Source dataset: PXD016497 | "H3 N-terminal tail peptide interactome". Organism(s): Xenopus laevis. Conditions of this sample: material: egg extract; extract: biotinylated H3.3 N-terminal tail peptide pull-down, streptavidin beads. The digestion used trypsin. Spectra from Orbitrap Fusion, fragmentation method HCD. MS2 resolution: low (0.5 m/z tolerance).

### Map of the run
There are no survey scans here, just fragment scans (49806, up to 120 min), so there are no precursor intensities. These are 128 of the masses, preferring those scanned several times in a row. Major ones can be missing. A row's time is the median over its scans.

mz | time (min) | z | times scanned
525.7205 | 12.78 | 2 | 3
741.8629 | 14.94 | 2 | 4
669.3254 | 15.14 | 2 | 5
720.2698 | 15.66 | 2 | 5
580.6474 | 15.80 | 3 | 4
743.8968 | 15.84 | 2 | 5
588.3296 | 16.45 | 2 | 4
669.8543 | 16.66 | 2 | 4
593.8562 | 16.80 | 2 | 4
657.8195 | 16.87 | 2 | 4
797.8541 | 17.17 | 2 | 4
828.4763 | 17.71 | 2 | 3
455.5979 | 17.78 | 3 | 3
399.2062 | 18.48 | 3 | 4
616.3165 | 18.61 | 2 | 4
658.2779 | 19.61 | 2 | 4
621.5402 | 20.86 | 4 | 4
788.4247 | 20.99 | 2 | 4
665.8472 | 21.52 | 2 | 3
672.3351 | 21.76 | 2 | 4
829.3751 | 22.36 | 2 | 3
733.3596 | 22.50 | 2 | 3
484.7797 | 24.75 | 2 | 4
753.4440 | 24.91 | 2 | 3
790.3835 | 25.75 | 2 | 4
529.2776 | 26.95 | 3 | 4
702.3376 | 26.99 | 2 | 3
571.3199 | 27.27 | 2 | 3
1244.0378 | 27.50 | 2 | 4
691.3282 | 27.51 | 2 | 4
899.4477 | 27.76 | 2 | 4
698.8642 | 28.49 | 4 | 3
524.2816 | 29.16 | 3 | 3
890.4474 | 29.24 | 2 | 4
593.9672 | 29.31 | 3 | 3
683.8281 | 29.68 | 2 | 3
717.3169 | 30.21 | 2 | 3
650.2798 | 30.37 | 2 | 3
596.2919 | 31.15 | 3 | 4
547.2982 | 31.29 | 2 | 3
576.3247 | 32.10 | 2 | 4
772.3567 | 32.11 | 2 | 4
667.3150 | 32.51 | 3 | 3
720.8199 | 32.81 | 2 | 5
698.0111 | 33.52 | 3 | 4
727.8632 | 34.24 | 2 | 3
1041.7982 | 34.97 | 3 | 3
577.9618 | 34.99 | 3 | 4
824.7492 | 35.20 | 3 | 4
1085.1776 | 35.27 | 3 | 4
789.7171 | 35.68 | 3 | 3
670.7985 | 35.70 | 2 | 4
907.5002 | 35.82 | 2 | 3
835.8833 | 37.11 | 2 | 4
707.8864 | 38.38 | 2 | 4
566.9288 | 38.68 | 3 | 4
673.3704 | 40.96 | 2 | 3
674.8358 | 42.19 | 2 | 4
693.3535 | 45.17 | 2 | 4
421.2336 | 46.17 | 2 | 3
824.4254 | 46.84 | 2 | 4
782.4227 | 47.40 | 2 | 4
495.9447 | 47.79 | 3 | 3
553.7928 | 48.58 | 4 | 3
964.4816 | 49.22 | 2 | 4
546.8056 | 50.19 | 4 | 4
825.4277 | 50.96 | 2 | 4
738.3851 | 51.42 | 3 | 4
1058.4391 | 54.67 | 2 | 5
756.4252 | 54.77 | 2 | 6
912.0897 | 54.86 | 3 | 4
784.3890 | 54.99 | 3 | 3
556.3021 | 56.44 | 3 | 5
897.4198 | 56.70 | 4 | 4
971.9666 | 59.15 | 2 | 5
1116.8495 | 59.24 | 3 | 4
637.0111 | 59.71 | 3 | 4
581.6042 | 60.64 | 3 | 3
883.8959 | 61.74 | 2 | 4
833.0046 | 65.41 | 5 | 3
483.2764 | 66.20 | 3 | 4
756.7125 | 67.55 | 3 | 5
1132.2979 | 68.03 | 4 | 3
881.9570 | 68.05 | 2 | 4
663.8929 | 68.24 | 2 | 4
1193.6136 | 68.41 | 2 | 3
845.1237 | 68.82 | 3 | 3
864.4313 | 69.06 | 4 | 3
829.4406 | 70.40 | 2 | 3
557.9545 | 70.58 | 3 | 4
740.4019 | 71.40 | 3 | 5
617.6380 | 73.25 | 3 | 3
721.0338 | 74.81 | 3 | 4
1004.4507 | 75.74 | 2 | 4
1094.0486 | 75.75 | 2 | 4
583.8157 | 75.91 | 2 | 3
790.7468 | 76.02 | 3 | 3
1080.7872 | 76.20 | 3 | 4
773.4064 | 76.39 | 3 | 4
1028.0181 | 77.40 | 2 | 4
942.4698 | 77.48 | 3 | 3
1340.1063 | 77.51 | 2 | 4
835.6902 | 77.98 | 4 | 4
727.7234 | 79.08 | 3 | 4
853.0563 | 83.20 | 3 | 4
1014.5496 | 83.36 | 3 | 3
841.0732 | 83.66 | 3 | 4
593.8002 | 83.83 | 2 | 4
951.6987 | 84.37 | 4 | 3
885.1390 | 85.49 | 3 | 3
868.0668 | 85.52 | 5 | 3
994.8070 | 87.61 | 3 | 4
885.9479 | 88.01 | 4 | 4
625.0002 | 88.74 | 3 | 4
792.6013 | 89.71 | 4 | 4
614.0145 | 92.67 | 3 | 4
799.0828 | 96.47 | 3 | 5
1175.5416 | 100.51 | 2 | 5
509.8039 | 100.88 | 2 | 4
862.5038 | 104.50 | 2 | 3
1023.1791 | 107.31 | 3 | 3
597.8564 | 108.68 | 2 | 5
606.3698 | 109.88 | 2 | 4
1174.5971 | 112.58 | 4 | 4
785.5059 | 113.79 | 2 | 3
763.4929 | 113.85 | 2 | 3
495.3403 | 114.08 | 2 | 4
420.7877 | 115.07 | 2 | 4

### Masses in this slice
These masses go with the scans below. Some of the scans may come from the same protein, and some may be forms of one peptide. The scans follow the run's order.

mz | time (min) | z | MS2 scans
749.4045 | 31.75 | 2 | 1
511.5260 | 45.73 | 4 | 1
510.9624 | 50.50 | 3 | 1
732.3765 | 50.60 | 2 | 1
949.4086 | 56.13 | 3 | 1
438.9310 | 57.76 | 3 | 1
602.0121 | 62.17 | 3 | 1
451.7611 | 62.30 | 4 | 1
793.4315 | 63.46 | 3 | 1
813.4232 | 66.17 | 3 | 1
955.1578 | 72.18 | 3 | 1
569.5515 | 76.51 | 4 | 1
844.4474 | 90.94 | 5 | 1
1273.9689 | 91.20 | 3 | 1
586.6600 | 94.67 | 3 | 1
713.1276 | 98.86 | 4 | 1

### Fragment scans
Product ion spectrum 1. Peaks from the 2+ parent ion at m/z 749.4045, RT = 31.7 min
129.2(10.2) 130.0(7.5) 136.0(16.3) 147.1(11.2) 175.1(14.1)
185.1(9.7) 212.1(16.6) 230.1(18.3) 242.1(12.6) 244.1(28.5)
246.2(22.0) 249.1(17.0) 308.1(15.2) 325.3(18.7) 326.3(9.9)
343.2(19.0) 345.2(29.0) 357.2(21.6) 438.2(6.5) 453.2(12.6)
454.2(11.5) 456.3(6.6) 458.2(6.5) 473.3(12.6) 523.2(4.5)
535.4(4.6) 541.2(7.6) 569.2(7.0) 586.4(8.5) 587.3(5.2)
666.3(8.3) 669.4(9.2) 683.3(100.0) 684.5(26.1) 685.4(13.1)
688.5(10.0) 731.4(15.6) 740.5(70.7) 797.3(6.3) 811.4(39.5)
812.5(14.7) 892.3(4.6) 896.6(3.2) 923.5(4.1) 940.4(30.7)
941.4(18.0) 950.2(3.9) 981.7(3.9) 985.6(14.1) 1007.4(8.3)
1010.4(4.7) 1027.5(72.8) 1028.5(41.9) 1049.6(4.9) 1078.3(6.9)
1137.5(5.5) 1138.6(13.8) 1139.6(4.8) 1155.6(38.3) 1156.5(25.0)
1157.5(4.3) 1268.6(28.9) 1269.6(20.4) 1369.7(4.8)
Assignments: 175.1 (y1 +R), 246.2 (y2 +A), 345.2 (y3 +V), 473.3 (y4 +Q), 586.4 (y5 +L), 683.3 (y6 +P), 811.4 (y7 +Q), 940.4 (y8 +E), 1027.5 (y9 +S), 1155.6 (y10 +Q), 1268.6 (y11 +L), 1369.7 (y12 +T), 230.1 (b2 +QT), 343.2 (b3 +L), 456.3 (y4-NH3), 666.3 (y6-NH3), 923.5 (y8-NH3), 1010.4 (y9-NH3), 1137.5 (y10-H2O), 1138.6 (y10-NH3), 212.1 (b2-H2O), 453.2 (b4-H2O), 541.2 (b5-NH3), 797.3 (b7-H2O), 1007.4 (b9-H2O), 740.5 (precursor-H2O 2+), 684.5 (y6 isotope), 812.5 (y7 isotope), 941.4 (y8 isotope), 1028.5 (y9 isotope), 1139.6 (y10-NH3 isotope), 1156.5 (y10 isotope), 1269.6 (y11 isotope)
Top hit: QTLQSEQPLQVAR, 99%
Protein: 26S proteasome regulatory subunit 7 (psmc2, P46472)

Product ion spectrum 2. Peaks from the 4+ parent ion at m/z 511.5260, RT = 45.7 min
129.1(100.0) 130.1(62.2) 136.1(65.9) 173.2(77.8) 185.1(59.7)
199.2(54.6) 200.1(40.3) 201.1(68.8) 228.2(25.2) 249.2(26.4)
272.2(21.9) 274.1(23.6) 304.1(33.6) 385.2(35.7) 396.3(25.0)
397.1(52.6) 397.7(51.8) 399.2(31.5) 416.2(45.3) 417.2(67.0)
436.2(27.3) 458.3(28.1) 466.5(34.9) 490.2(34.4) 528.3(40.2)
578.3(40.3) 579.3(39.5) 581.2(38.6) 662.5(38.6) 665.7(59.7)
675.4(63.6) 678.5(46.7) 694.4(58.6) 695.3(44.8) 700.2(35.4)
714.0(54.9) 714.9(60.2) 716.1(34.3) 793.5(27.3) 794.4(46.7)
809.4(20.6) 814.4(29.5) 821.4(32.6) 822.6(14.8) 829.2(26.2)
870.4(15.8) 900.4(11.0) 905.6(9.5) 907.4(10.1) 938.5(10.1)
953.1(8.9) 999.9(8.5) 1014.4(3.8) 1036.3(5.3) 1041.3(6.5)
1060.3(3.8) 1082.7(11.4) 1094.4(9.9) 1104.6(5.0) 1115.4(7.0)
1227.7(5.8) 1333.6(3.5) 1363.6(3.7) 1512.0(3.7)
Assignments: 304.1 (y2 +ER), 417.2 (y3 +I), 274.1 (y4 2+ +E), 694.4 (y12 2+), 136.1 (b2 2+ +LR), 399.2 (b3 +E), 578.3 (b9 2+), 678.5 (b11 2+ +SL), 714.0 (b12 2+ +A), 870.4 (b15 2+ +AEI), 436.2 (y8-NH3 2+ or y8-H2O 2+)
Top hit: LREQETEIRSLAAEIER, 99%
Protein: Arginine--tRNA ligase, cytoplasmic (rars1.S, A0A1L8GVE9)

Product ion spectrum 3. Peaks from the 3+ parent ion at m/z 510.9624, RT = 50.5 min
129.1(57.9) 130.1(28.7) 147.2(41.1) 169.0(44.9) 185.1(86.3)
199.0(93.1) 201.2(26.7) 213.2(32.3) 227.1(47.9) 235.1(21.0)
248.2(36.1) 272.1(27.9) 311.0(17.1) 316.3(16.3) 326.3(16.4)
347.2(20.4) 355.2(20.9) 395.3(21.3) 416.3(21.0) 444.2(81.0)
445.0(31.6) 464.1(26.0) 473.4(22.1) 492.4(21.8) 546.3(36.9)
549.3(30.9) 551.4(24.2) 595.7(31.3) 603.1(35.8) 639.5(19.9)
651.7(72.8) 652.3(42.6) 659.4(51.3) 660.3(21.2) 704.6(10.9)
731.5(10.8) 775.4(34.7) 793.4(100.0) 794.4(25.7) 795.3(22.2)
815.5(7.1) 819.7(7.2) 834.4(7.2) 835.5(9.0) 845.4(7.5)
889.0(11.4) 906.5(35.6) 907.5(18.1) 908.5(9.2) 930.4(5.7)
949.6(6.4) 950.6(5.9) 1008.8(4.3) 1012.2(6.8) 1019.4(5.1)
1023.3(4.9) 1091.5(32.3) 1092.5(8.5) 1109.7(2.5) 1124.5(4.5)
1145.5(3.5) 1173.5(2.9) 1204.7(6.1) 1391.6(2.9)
Assignments: 147.2 (y1 +K), 248.2 (y2 +T), 395.3 (y3 +F), 1091.5 (y10), 546.3 (y10 2+), 1204.7 (y11 +I), 603.1 (y11 2+), 659.4 (y12 2+ +L), 213.2 (b2 +LV), 326.3 (b3 +L), 834.4 (b8), 129.1 (y1-H2O), 815.5 (y7-H2O), 930.4 (y8-NH3), 185.1 (a2), 1092.5 (y10 isotope)
Top hit: LVLIGSNHSLTFTK as its M+1 isotope, 99%
Protein: Protein transport protein sec16 (sec16a.L, A0A8J0TIW6)

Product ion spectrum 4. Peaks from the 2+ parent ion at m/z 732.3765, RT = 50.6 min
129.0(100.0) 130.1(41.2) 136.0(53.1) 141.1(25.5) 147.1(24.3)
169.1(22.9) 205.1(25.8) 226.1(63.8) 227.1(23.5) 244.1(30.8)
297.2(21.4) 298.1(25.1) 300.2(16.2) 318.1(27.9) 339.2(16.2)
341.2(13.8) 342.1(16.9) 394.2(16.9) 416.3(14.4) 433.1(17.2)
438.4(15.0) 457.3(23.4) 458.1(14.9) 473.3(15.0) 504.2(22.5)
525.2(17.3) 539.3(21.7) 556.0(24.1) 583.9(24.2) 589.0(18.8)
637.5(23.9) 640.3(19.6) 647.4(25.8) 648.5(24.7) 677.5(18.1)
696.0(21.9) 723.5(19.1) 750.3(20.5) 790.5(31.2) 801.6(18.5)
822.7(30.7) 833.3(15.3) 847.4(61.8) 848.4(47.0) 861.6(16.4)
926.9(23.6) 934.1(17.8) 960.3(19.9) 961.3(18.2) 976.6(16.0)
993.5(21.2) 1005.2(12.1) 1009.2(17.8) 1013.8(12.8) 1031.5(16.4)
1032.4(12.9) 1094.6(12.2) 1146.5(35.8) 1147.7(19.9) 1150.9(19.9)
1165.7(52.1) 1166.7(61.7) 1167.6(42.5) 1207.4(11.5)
Assignments: 147.1 (y1 +K), 750.3 (y7), 847.4 (y8 +P), 1031.5 (y10 +AL), 1146.5 (y11 +D), 205.1 (b2 +M[Oxidation]G), 318.1 (b3 +L), 433.1 (b4 +D), 504.2 (b5 +A), 129.0 (y1-H2O), 244.1 (y2-NH3), 300.2 (b3-H2O), 723.5 (precursor-H2O 2+), 1032.4 (y10 isotope), 1147.7 (y11 isotope)
Top hit: M[Oxidation]GLDALPISSTTNK, 99%
Protein: Pre-mRNA 3'-end-processing factor FIP1 (fip1l1.S, A0A8J1LRH3)

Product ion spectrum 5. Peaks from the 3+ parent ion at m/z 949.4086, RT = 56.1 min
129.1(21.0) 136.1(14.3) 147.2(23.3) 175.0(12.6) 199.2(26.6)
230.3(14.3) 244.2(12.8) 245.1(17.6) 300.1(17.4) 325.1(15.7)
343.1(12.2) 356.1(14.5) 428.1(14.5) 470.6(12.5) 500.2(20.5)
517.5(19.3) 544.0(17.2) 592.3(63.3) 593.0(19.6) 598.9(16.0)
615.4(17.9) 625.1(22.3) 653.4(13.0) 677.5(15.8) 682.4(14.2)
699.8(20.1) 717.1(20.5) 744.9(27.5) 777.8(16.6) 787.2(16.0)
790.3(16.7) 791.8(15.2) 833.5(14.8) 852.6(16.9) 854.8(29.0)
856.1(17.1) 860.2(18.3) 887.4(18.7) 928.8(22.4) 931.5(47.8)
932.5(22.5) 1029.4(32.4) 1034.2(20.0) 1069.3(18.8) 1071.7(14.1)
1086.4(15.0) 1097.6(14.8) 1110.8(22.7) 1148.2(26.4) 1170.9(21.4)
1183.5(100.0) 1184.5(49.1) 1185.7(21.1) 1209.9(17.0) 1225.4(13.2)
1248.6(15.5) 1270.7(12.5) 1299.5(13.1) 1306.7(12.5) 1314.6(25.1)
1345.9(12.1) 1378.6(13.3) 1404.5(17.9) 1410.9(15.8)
Assignments: 147.2 (y1 +K), 1029.4 (y9), 1086.4 (y10 +G), 544.0 (y10 2+), 1183.5 (y11 +P), 592.3 (y11 2+), 615.4 (b6), 129.1 (y1-H2O), 500.2 (b5-H2O), 136.1 (immonium Y), 1184.5 (y11 isotope)
Top hit: EASETPEENTAFEDLPGNNSYESTSK, 60% or another sequence or form, 40%
Protein: Zinc finger C3HC-type protein 1-like (zc3hc1, Q6P7H4), if the peptide is right

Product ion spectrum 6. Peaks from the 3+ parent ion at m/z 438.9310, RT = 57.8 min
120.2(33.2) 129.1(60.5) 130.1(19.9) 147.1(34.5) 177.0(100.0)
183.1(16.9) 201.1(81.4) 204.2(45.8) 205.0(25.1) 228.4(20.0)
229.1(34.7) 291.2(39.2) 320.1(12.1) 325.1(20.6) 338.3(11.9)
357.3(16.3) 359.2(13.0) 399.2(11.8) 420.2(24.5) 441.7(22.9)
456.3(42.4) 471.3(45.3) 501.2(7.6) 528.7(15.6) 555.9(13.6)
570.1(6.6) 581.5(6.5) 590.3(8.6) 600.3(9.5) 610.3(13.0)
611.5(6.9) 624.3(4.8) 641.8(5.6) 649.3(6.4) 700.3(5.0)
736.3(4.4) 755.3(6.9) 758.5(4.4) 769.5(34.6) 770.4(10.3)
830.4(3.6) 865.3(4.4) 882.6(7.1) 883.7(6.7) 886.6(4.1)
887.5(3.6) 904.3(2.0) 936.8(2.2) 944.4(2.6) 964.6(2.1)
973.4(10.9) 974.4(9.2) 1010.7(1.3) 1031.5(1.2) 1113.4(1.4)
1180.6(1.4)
Assignments: 147.1 (y1 +K), 471.3 (y4 +PVQ), 769.5 (y7 +GLK), 882.6 (y8 +L), 441.7 (y8 2+), 555.9 (y10 2+ +DI), 420.2 (y11 3+ +F), 320.1 (b3 +GFD), 359.2 (b7 2+), 129.1 (y1-H2O), 581.5 (y5-H2O), 177.0 (a2), 120.2 (immonium F), 770.4 (y7 isotope)
Top hit: GFDILGLKPVQK, 98%
Protein: Arginine--tRNA ligase, cytoplasmic (rars1.S, A0A1L8GVE9)

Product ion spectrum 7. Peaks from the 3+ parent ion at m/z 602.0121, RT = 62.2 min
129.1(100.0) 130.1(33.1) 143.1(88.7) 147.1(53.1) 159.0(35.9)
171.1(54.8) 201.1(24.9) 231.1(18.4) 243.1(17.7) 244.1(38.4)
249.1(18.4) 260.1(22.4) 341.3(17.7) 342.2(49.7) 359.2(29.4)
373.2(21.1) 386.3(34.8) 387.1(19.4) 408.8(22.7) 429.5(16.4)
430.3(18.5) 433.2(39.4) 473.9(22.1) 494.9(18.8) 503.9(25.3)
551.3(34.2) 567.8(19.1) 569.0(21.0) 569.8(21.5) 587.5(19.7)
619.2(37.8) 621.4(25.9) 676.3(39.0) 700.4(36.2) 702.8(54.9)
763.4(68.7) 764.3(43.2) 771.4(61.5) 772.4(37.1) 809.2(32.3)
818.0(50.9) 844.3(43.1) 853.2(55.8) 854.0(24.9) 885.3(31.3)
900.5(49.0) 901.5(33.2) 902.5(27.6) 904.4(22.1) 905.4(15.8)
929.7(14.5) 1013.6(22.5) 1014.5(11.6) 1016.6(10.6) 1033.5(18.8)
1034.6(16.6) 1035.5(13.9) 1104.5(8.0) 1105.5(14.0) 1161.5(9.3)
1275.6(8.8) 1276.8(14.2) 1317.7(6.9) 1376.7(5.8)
Assignments: 147.1 (y1 +K), 260.1 (y2 +I), 359.2 (y3 +V), 700.4 (y6 +VNK), 771.4 (y7 +A), 386.3 (y7 2+), 900.5 (y8 +E), 1013.6 (y9 +L), 1275.6 (y11 +DF), 702.8 (y12 2+ +K), 853.2 (y15 2+ +ATE), 569.0 (y15 3+), 171.1 (b2 +VA), 904.4 (b8), 1033.5 (b9 +E), 1104.5 (b10 +A), 1317.7 (b12 +VN), 129.1 (y1-H2O), 243.1 (y2-NH3), 341.3 (y3-H2O), 143.1 (a2), 244.1 (a3), 373.2 (a4), 772.4 (y7 isotope), 901.5 (y8 isotope), 905.4 (b8 isotope), 1014.5 (y9 isotope)
Top hit: VATEKDFLEAVNKVIK, 99%
Protein: 26S proteasome regulatory subunit 7 (psmc2, P46472)

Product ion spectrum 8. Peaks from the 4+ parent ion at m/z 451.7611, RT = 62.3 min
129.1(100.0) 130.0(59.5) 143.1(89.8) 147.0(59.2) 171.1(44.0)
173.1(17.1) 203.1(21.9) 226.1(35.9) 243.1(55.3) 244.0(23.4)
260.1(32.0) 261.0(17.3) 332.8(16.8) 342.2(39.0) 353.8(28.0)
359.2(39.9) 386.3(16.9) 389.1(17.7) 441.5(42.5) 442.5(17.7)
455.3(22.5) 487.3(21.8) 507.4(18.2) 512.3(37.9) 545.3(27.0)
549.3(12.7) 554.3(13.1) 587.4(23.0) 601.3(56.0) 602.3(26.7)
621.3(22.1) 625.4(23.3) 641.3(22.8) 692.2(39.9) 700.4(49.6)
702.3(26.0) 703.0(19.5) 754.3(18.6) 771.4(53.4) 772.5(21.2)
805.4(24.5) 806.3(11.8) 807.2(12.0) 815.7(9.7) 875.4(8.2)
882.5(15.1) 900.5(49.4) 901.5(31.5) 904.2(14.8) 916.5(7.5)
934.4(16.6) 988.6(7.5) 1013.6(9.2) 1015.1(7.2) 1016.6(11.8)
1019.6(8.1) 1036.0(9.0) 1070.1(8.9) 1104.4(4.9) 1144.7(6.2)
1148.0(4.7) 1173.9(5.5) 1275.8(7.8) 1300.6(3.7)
The same neutral mass as scan 7, in a different charge state and at about the same time. The peaks in common include scan 7's y2, y3, y6, y7, y7 2+, y8, y9 and y11.
Assignments: 147.0 (y1 +K), 260.1 (y2 +I), 359.2 (y3 +V), 487.3 (y4 +K), 601.3 (y5 +N), 700.4 (y6 +V), 771.4 (y7 +A), 386.3 (y7 2+), 900.5 (y8 +E), 1013.6 (y9 +L), 507.4 (y9 2+), 1275.8 (y11 +DF), 702.3 (y12 2+ +K), 545.3 (y14 3+ +TE), 171.1 (b2 +VA), 1104.4 (b10), 129.1 (y1-H2O), 243.1 (y2-NH3), 342.2 (y3-NH3), 882.5 (y8-H2O), 1300.6 (b12-NH3), 143.1 (a2), 772.5 (y7 isotope), 901.5 (y8 isotope)
Top hit: VATEKDFLEAVNKVIK, 99%
Protein: 26S proteasome regulatory subunit 7 (psmc2, P46472)

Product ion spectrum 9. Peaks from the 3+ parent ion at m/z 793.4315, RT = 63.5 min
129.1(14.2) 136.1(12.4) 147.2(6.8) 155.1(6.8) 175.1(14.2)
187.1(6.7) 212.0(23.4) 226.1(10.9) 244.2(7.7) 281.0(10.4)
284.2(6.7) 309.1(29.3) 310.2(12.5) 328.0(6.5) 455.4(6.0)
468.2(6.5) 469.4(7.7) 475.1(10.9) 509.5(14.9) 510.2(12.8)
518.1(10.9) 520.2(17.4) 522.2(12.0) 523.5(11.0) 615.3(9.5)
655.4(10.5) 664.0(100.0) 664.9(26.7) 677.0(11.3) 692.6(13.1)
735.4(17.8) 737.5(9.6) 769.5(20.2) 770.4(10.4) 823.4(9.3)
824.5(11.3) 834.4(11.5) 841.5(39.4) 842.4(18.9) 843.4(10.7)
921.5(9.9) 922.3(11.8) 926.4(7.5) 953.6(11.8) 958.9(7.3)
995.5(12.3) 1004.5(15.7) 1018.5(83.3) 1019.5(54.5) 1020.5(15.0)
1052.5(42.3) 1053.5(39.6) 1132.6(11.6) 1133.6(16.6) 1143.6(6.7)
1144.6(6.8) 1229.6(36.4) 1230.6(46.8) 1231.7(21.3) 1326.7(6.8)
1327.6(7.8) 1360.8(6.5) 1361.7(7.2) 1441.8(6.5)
Assignments: 175.1 (y1 +R), 522.2 (y4 +FSI), 735.4 (y6 +NV), 834.4 (y7 +V), 921.5 (y8 +S), 1018.5 (y9 +P), 1132.6 (y10 +N), 1229.6 (y11 +P), 1326.7 (y12 +P), 664.0 (y12 2+), 692.6 (y13 2+ +G), 769.5 (y15 2+ +PG), 226.1 (b2 +KP), 455.4 (b4 +QT), 841.5 (b8), 995.5 (b10 +PG), 1052.5 (b11 +G), 1360.8 (b14 +PPN), 953.6 (y19-H2O 2+), 823.4 (b8-H2O), 824.5 (b8-NH3), 1004.5 (y20-NH3 2+ or y20-H2O 2+), 842.4 (b8 isotope), 1019.5 (y9 isotope)
Top hit: KPQTVSSLPGGPPNPSVNVFSIR, 99%
Protein: Protein transport protein sec16 (sec16a.L, A0A8J0TIW6)

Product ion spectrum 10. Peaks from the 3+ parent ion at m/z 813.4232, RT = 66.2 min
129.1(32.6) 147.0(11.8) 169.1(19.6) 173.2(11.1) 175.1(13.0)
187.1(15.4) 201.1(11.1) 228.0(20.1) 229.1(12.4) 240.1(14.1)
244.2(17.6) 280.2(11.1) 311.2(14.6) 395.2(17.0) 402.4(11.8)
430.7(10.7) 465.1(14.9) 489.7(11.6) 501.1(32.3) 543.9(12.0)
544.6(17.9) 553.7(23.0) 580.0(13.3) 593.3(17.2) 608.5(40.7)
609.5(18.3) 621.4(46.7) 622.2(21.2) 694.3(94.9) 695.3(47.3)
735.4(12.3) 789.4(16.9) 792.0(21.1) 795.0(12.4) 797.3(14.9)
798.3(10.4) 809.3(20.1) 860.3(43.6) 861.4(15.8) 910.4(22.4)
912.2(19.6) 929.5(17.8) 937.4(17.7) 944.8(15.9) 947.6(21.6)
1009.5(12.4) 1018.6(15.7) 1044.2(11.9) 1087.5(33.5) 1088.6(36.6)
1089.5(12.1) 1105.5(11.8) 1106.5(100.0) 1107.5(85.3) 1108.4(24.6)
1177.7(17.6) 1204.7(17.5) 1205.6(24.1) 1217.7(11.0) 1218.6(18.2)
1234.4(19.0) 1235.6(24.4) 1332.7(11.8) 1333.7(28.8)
Assignments: 175.1 (y1 +R), 694.3 (y6), 809.3 (y7 +D), 910.4 (y8 +T), 1009.5 (y9 +V), 1106.5 (y10 +P), 1333.7 (y12 +VQ), 621.4 (b6), 789.4 (b8 +PA), 395.2 (b8 2+), 860.3 (b9 +A), 430.7 (b9 2+), 947.6 (b10 +S), 1018.6 (b11 +A), 1105.5 (b12 +S), 1204.7 (b13 +V), 1332.7 (b14 +Q), 1088.6 (y10-H2O), 929.5 (b10-H2O), 129.1 (a1), 593.3 (a6), 311.2 (b3 or b6 2+), 553.7 (b12 2+ or y10 2+), 622.2 (b6 isotope), 695.3 (y6 isotope), 861.4 (b9 isotope), 1107.5 (y10 isotope)
Top hit: RGPNPVPAASASVQPVTDPFAFGR, 99%
Protein: Protein transport protein sec16 (sec16a.L, A0A8J0TIW6)

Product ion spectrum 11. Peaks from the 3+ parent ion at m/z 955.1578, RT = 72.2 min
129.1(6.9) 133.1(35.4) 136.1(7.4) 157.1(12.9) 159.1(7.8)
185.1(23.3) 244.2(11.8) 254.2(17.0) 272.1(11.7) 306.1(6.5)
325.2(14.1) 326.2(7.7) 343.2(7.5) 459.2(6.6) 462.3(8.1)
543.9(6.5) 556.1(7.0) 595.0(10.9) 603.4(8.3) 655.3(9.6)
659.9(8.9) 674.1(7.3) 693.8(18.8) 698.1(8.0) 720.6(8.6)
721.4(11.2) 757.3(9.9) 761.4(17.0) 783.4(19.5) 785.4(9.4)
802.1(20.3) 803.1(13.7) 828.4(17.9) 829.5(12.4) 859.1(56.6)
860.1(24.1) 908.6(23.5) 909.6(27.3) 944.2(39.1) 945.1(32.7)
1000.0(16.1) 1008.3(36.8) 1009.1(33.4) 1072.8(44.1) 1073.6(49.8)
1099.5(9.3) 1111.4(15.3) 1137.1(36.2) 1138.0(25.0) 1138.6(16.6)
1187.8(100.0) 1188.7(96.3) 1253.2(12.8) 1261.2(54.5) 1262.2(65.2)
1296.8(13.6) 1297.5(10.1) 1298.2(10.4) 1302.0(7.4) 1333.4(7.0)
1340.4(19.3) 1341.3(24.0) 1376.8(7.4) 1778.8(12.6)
Assignments: 828.4 (y7), 859.1 (y14 2+), 908.6 (y15 2+ +V), 944.2 (y16 2+ +A), 1008.3 (y17 2+ +Q), 1072.8 (y18 2+ +E), 1137.1 (y19 2+ +E), 1187.8 (y20 2+ +T), 1261.2 (y21 2+ +F), 1296.8 (y22 2+ +A), 1340.4 (y23 2+ +S), 185.1 (b2 +LA), 272.1 (b3 +S), 343.2 (b4 +A), 254.2 (b3-H2O), 325.2 (b4-H2O), 244.2 (a3), 462.3 (a5), 157.1 (a2 or y1-H2O), 720.6 (b7 or y12 2+), 136.1 (immonium Y)
Top hit: LASAFTEEQAVLYNQRVDEISPNIR, 99%
Protein: Signal recognition particle subunit SRP68 (srp68.L, A6H8I5)

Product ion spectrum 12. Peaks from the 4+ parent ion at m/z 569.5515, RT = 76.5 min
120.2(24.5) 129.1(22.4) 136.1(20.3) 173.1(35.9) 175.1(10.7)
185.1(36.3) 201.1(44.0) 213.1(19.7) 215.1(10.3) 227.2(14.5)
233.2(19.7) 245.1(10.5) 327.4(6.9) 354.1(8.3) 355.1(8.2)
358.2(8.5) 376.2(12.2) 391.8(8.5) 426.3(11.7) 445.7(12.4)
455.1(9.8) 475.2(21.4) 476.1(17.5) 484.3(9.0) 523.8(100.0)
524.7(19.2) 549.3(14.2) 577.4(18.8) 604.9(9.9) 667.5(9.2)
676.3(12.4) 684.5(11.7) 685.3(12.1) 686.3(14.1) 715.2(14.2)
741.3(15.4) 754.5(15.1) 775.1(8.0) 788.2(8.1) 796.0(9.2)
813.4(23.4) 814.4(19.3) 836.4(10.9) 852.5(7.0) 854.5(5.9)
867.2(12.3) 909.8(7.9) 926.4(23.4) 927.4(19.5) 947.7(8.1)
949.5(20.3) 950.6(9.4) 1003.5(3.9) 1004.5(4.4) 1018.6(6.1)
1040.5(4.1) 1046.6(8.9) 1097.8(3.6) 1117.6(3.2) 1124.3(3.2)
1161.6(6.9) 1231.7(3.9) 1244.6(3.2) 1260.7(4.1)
Assignments: 175.1 (y1 +R), 852.5 (y6), 949.5 (y7 +P), 1046.6 (y8 +P), 523.8 (y8 2+), 1161.6 (y9 +D), 484.3 (b4), 741.3 (b6 +QE), 854.5 (b7 +L), 926.4 (b15 2+), 836.4 (b7-H2O), 120.2 (immonium F), 950.6 (y7 isotope)
Top hit: EKPEQELFIDPPWLQHLR, 99%
Protein: Protein transport protein sec16 (sec16a.L, A0A8J0TIW6)

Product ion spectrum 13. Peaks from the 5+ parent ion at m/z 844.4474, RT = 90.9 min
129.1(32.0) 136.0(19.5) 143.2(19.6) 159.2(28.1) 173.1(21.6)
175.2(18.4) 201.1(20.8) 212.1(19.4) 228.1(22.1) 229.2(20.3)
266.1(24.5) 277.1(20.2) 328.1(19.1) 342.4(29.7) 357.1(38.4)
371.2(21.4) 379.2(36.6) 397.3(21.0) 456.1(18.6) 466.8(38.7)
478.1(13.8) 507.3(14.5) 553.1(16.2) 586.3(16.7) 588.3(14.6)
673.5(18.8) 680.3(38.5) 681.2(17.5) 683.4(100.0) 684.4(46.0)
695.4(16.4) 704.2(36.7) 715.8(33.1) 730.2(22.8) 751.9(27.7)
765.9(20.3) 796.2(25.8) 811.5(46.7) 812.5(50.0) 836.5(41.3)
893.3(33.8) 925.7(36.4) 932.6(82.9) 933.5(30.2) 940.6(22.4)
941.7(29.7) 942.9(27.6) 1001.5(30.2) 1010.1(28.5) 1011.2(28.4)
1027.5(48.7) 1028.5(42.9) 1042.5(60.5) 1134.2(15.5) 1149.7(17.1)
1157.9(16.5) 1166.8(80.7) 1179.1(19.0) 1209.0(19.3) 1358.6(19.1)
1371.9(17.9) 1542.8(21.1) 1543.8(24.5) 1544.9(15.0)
Assignments: 175.2 (y1 +R), 173.1 (y3 2+ +VA), 586.3 (y5 +LQ), 683.4 (y6 +P), 342.4 (y6 2+), 811.5 (y7 +Q), 940.6 (y8 +E), 1027.5 (y9 +S), 228.1 (b2 +IN), 357.1 (b3 +E), 371.2 (b7 2+), 1358.6 (b13), 680.3 (b13 2+), 1542.8 (b15 +LA), 1179.1 (b33 3+), 328.1 (y3-NH3), 159.2 (immonium W), 684.4 (y6 isotope), 1543.8 (b15 isotope)
Top hit: INELTGIKESDTGLAPPALWDLAADKQTLQSEQPLQVAR as its M+1 isotope, 80% or another sequence or form, 20%
Protein: 26S proteasome regulatory subunit 7 (psmc2, P46472), if the peptide is right

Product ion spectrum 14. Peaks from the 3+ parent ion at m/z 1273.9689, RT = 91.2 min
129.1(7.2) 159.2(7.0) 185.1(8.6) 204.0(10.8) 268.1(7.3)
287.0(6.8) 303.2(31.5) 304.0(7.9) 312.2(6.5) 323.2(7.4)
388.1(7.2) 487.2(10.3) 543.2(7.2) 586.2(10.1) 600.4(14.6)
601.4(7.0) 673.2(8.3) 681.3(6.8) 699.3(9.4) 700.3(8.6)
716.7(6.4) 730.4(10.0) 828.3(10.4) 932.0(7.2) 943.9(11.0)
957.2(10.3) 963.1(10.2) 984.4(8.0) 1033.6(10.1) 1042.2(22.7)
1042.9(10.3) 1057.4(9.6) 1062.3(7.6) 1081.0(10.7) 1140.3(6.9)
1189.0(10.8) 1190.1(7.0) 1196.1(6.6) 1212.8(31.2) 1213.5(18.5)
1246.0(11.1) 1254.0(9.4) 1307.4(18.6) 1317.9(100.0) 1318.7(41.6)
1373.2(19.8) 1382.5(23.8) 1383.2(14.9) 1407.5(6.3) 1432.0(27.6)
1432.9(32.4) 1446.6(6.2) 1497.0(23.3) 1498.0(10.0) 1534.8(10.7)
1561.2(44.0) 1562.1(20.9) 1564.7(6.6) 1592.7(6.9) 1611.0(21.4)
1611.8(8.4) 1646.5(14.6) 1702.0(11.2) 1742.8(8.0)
Assignments: 303.2 (y2 +QR), 1062.3 (y9), 1042.9 (y17 2+), 1212.8 (y20 2+ +PED), 1317.9 (y22 2+ +PL), 1382.5 (y23 2+ +E), 1432.0 (y24 2+ +V), 1497.0 (y25 2+ +E), 1561.2 (y26 2+ +E), 1611.0 (y27 2+ +V), 1646.5 (y28 2+ +A), 600.4 (b6), 699.3 (b7 +V), 828.3 (b8 +E), 957.2 (b9 +E), 1702.0 (b30 2+), 1033.6 (y17-H2O 2+), 312.2 (b3-H2O), 681.3 (b7-H2O), 601.4 (b6 isotope)
Top hit: IESAQAVEEVEPLPEDYYTRPIN[Deamidated]LTEVTTLDQR, 45% or another sequence or form, 55%
Protein: Dynactin subunit 4 (dctn4.S, A0A8J0UUK1), if the peptide is right

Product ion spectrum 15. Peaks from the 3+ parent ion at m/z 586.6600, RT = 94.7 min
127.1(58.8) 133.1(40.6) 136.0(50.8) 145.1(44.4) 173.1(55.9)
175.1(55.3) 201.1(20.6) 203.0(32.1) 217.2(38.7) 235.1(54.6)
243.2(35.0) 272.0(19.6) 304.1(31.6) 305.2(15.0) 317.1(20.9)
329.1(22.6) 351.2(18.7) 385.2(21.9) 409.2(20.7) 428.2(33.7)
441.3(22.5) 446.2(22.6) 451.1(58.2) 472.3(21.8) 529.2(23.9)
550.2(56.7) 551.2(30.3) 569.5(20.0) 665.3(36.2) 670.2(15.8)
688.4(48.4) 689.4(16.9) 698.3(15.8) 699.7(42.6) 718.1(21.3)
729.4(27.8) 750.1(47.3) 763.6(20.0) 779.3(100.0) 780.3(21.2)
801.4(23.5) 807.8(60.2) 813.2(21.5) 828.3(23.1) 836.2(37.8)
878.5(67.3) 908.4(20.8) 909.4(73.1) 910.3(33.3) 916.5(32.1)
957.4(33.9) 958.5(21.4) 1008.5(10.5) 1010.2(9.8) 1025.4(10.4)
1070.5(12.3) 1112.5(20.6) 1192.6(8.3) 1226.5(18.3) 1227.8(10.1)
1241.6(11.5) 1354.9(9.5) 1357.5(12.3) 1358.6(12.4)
Assignments: 317.1 (y3 +GLK), 446.2 (y4 +E), 688.4 (y6 +LE), 801.4 (y7 +L), 916.5 (y8 +D), 699.7 (y12 2+), 807.8 (y14 2+ +DT), 836.2 (y15 2+ +G), 145.1 (b2 +SG), 729.4 (b7), 957.4 (b9 +ID), 1070.5 (b10 +L), 127.1 (b2-H2O), 750.1 (y13 2+ or b14 2+), 689.4 (y6 isotope), 958.5 (b9 isotope)
Top hit: SGDTVRLIDLLEEGLK, 99%
Protein: Arginine--tRNA ligase, cytoplasmic (rars1.S, A0A1L8GVE9)

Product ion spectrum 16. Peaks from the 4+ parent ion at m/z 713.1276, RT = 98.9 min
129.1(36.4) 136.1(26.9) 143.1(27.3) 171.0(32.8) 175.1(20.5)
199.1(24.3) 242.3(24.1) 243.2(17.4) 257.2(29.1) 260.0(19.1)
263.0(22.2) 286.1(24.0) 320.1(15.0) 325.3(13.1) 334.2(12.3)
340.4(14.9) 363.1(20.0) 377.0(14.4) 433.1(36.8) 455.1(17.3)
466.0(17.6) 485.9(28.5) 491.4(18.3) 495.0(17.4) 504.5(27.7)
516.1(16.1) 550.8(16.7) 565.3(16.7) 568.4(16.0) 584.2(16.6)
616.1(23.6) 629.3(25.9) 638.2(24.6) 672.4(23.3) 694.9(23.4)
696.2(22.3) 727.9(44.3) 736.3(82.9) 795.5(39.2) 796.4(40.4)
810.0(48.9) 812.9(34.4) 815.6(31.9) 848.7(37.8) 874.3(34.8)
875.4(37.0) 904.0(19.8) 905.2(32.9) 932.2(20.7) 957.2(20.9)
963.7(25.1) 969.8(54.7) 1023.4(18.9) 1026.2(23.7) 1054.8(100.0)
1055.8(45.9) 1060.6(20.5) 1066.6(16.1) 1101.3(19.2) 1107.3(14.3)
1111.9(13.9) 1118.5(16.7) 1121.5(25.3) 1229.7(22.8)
Assignments: 175.1 (y1 +R), 363.1 (y3 +GM), 550.8 (y9 2+), 727.9 (y12 2+ +IIK), 848.7 (y14 2+ +LQ), 905.2 (y15 2+ +I), 969.8 (y16 2+ +E), 1026.2 (y17 2+ +L), 1054.8 (y18 2+ +G), 257.2 (b3 +QGA), 629.3 (b7), 875.4 (b17 2+), 1111.9 (b21 2+)
Top hit: QGALGDSLGLEILQIIKESQQQHGMR, 99%
Protein: Signal recognition particle subunit SRP68 (srp68.L, A6H8I5)

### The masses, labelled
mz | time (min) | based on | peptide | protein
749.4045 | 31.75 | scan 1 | QTLQSEQPLQVAR | psmc2
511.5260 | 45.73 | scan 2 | LREQETEIRSLAAEIER | rars1.S
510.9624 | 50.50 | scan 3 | LVLIGSNHSLTFTK as its M+1 isotope | sec16a.L
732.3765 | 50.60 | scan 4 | M[Oxidation]GLDALPISSTTNK | fip1l1.S
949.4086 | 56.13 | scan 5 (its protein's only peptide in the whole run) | EASETPEENTAFEDLPGNNSYESTSK (uncertain) | zc3hc1, if the peptide is right (rests on one peptide)
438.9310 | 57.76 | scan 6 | GFDILGLKPVQK | rars1.S
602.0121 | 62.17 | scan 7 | VATEKDFLEAVNKVIK | psmc2
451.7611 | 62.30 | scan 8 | VATEKDFLEAVNKVIK | psmc2
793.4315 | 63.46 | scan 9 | KPQTVSSLPGGPPNPSVNVFSIR | sec16a.L
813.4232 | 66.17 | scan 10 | RGPNPVPAASASVQPVTDPFAFGR | sec16a.L
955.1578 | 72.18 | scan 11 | LASAFTEEQAVLYNQRVDEISPNIR | srp68.L
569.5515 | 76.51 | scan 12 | EKPEQELFIDPPWLQHLR | sec16a.L
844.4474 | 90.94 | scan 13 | INELTGIKESDTGLAPPALWDLAADKQTLQSEQPLQVAR as its M+1 isotope (uncertain) | psmc2, if the peptide is right
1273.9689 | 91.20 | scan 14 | IESAQAVEEVEPLPEDYYTRPIN[Deamidated]LTEVTTLDQR (only a guess) | dctn4.S, if the peptide is right
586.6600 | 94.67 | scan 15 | SGDTVRLIDLLEEGLK | rars1.S
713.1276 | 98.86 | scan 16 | QGALGDSLGLEILQIIKESQQQHGMR | srp68.L

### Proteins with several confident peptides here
- Scans 1, 7 and 8: 2 peptides of 26S proteasome regulatory subunit 7 (psmc2, P46472). These scans cover residues 85-97 and 403-418 of its 433 residues. Scan 13 may belong here too.
- Scans 2, 6 and 15: 3 peptides of Arginine--tRNA ligase, cytoplasmic (rars1.S, A0A1L8GVE9). These scans cover residues 12-28, 456-471 and 648-659 of its 660 residues.
- Scans 3, 9, 10 and 12: 4 peptides of Protein transport protein sec16 (sec16a.L, A0A8J0TIW6). These scans cover residues 30-53, 1718-1731, 1822-1839 and 2150-2172 of its 2345 residues.
- Scans 11 and 16: 2 peptides of Signal recognition particle subunit SRP68 (srp68.L, A6H8I5). These scans cover residues 26-51 and 196-220 of its 600 residues.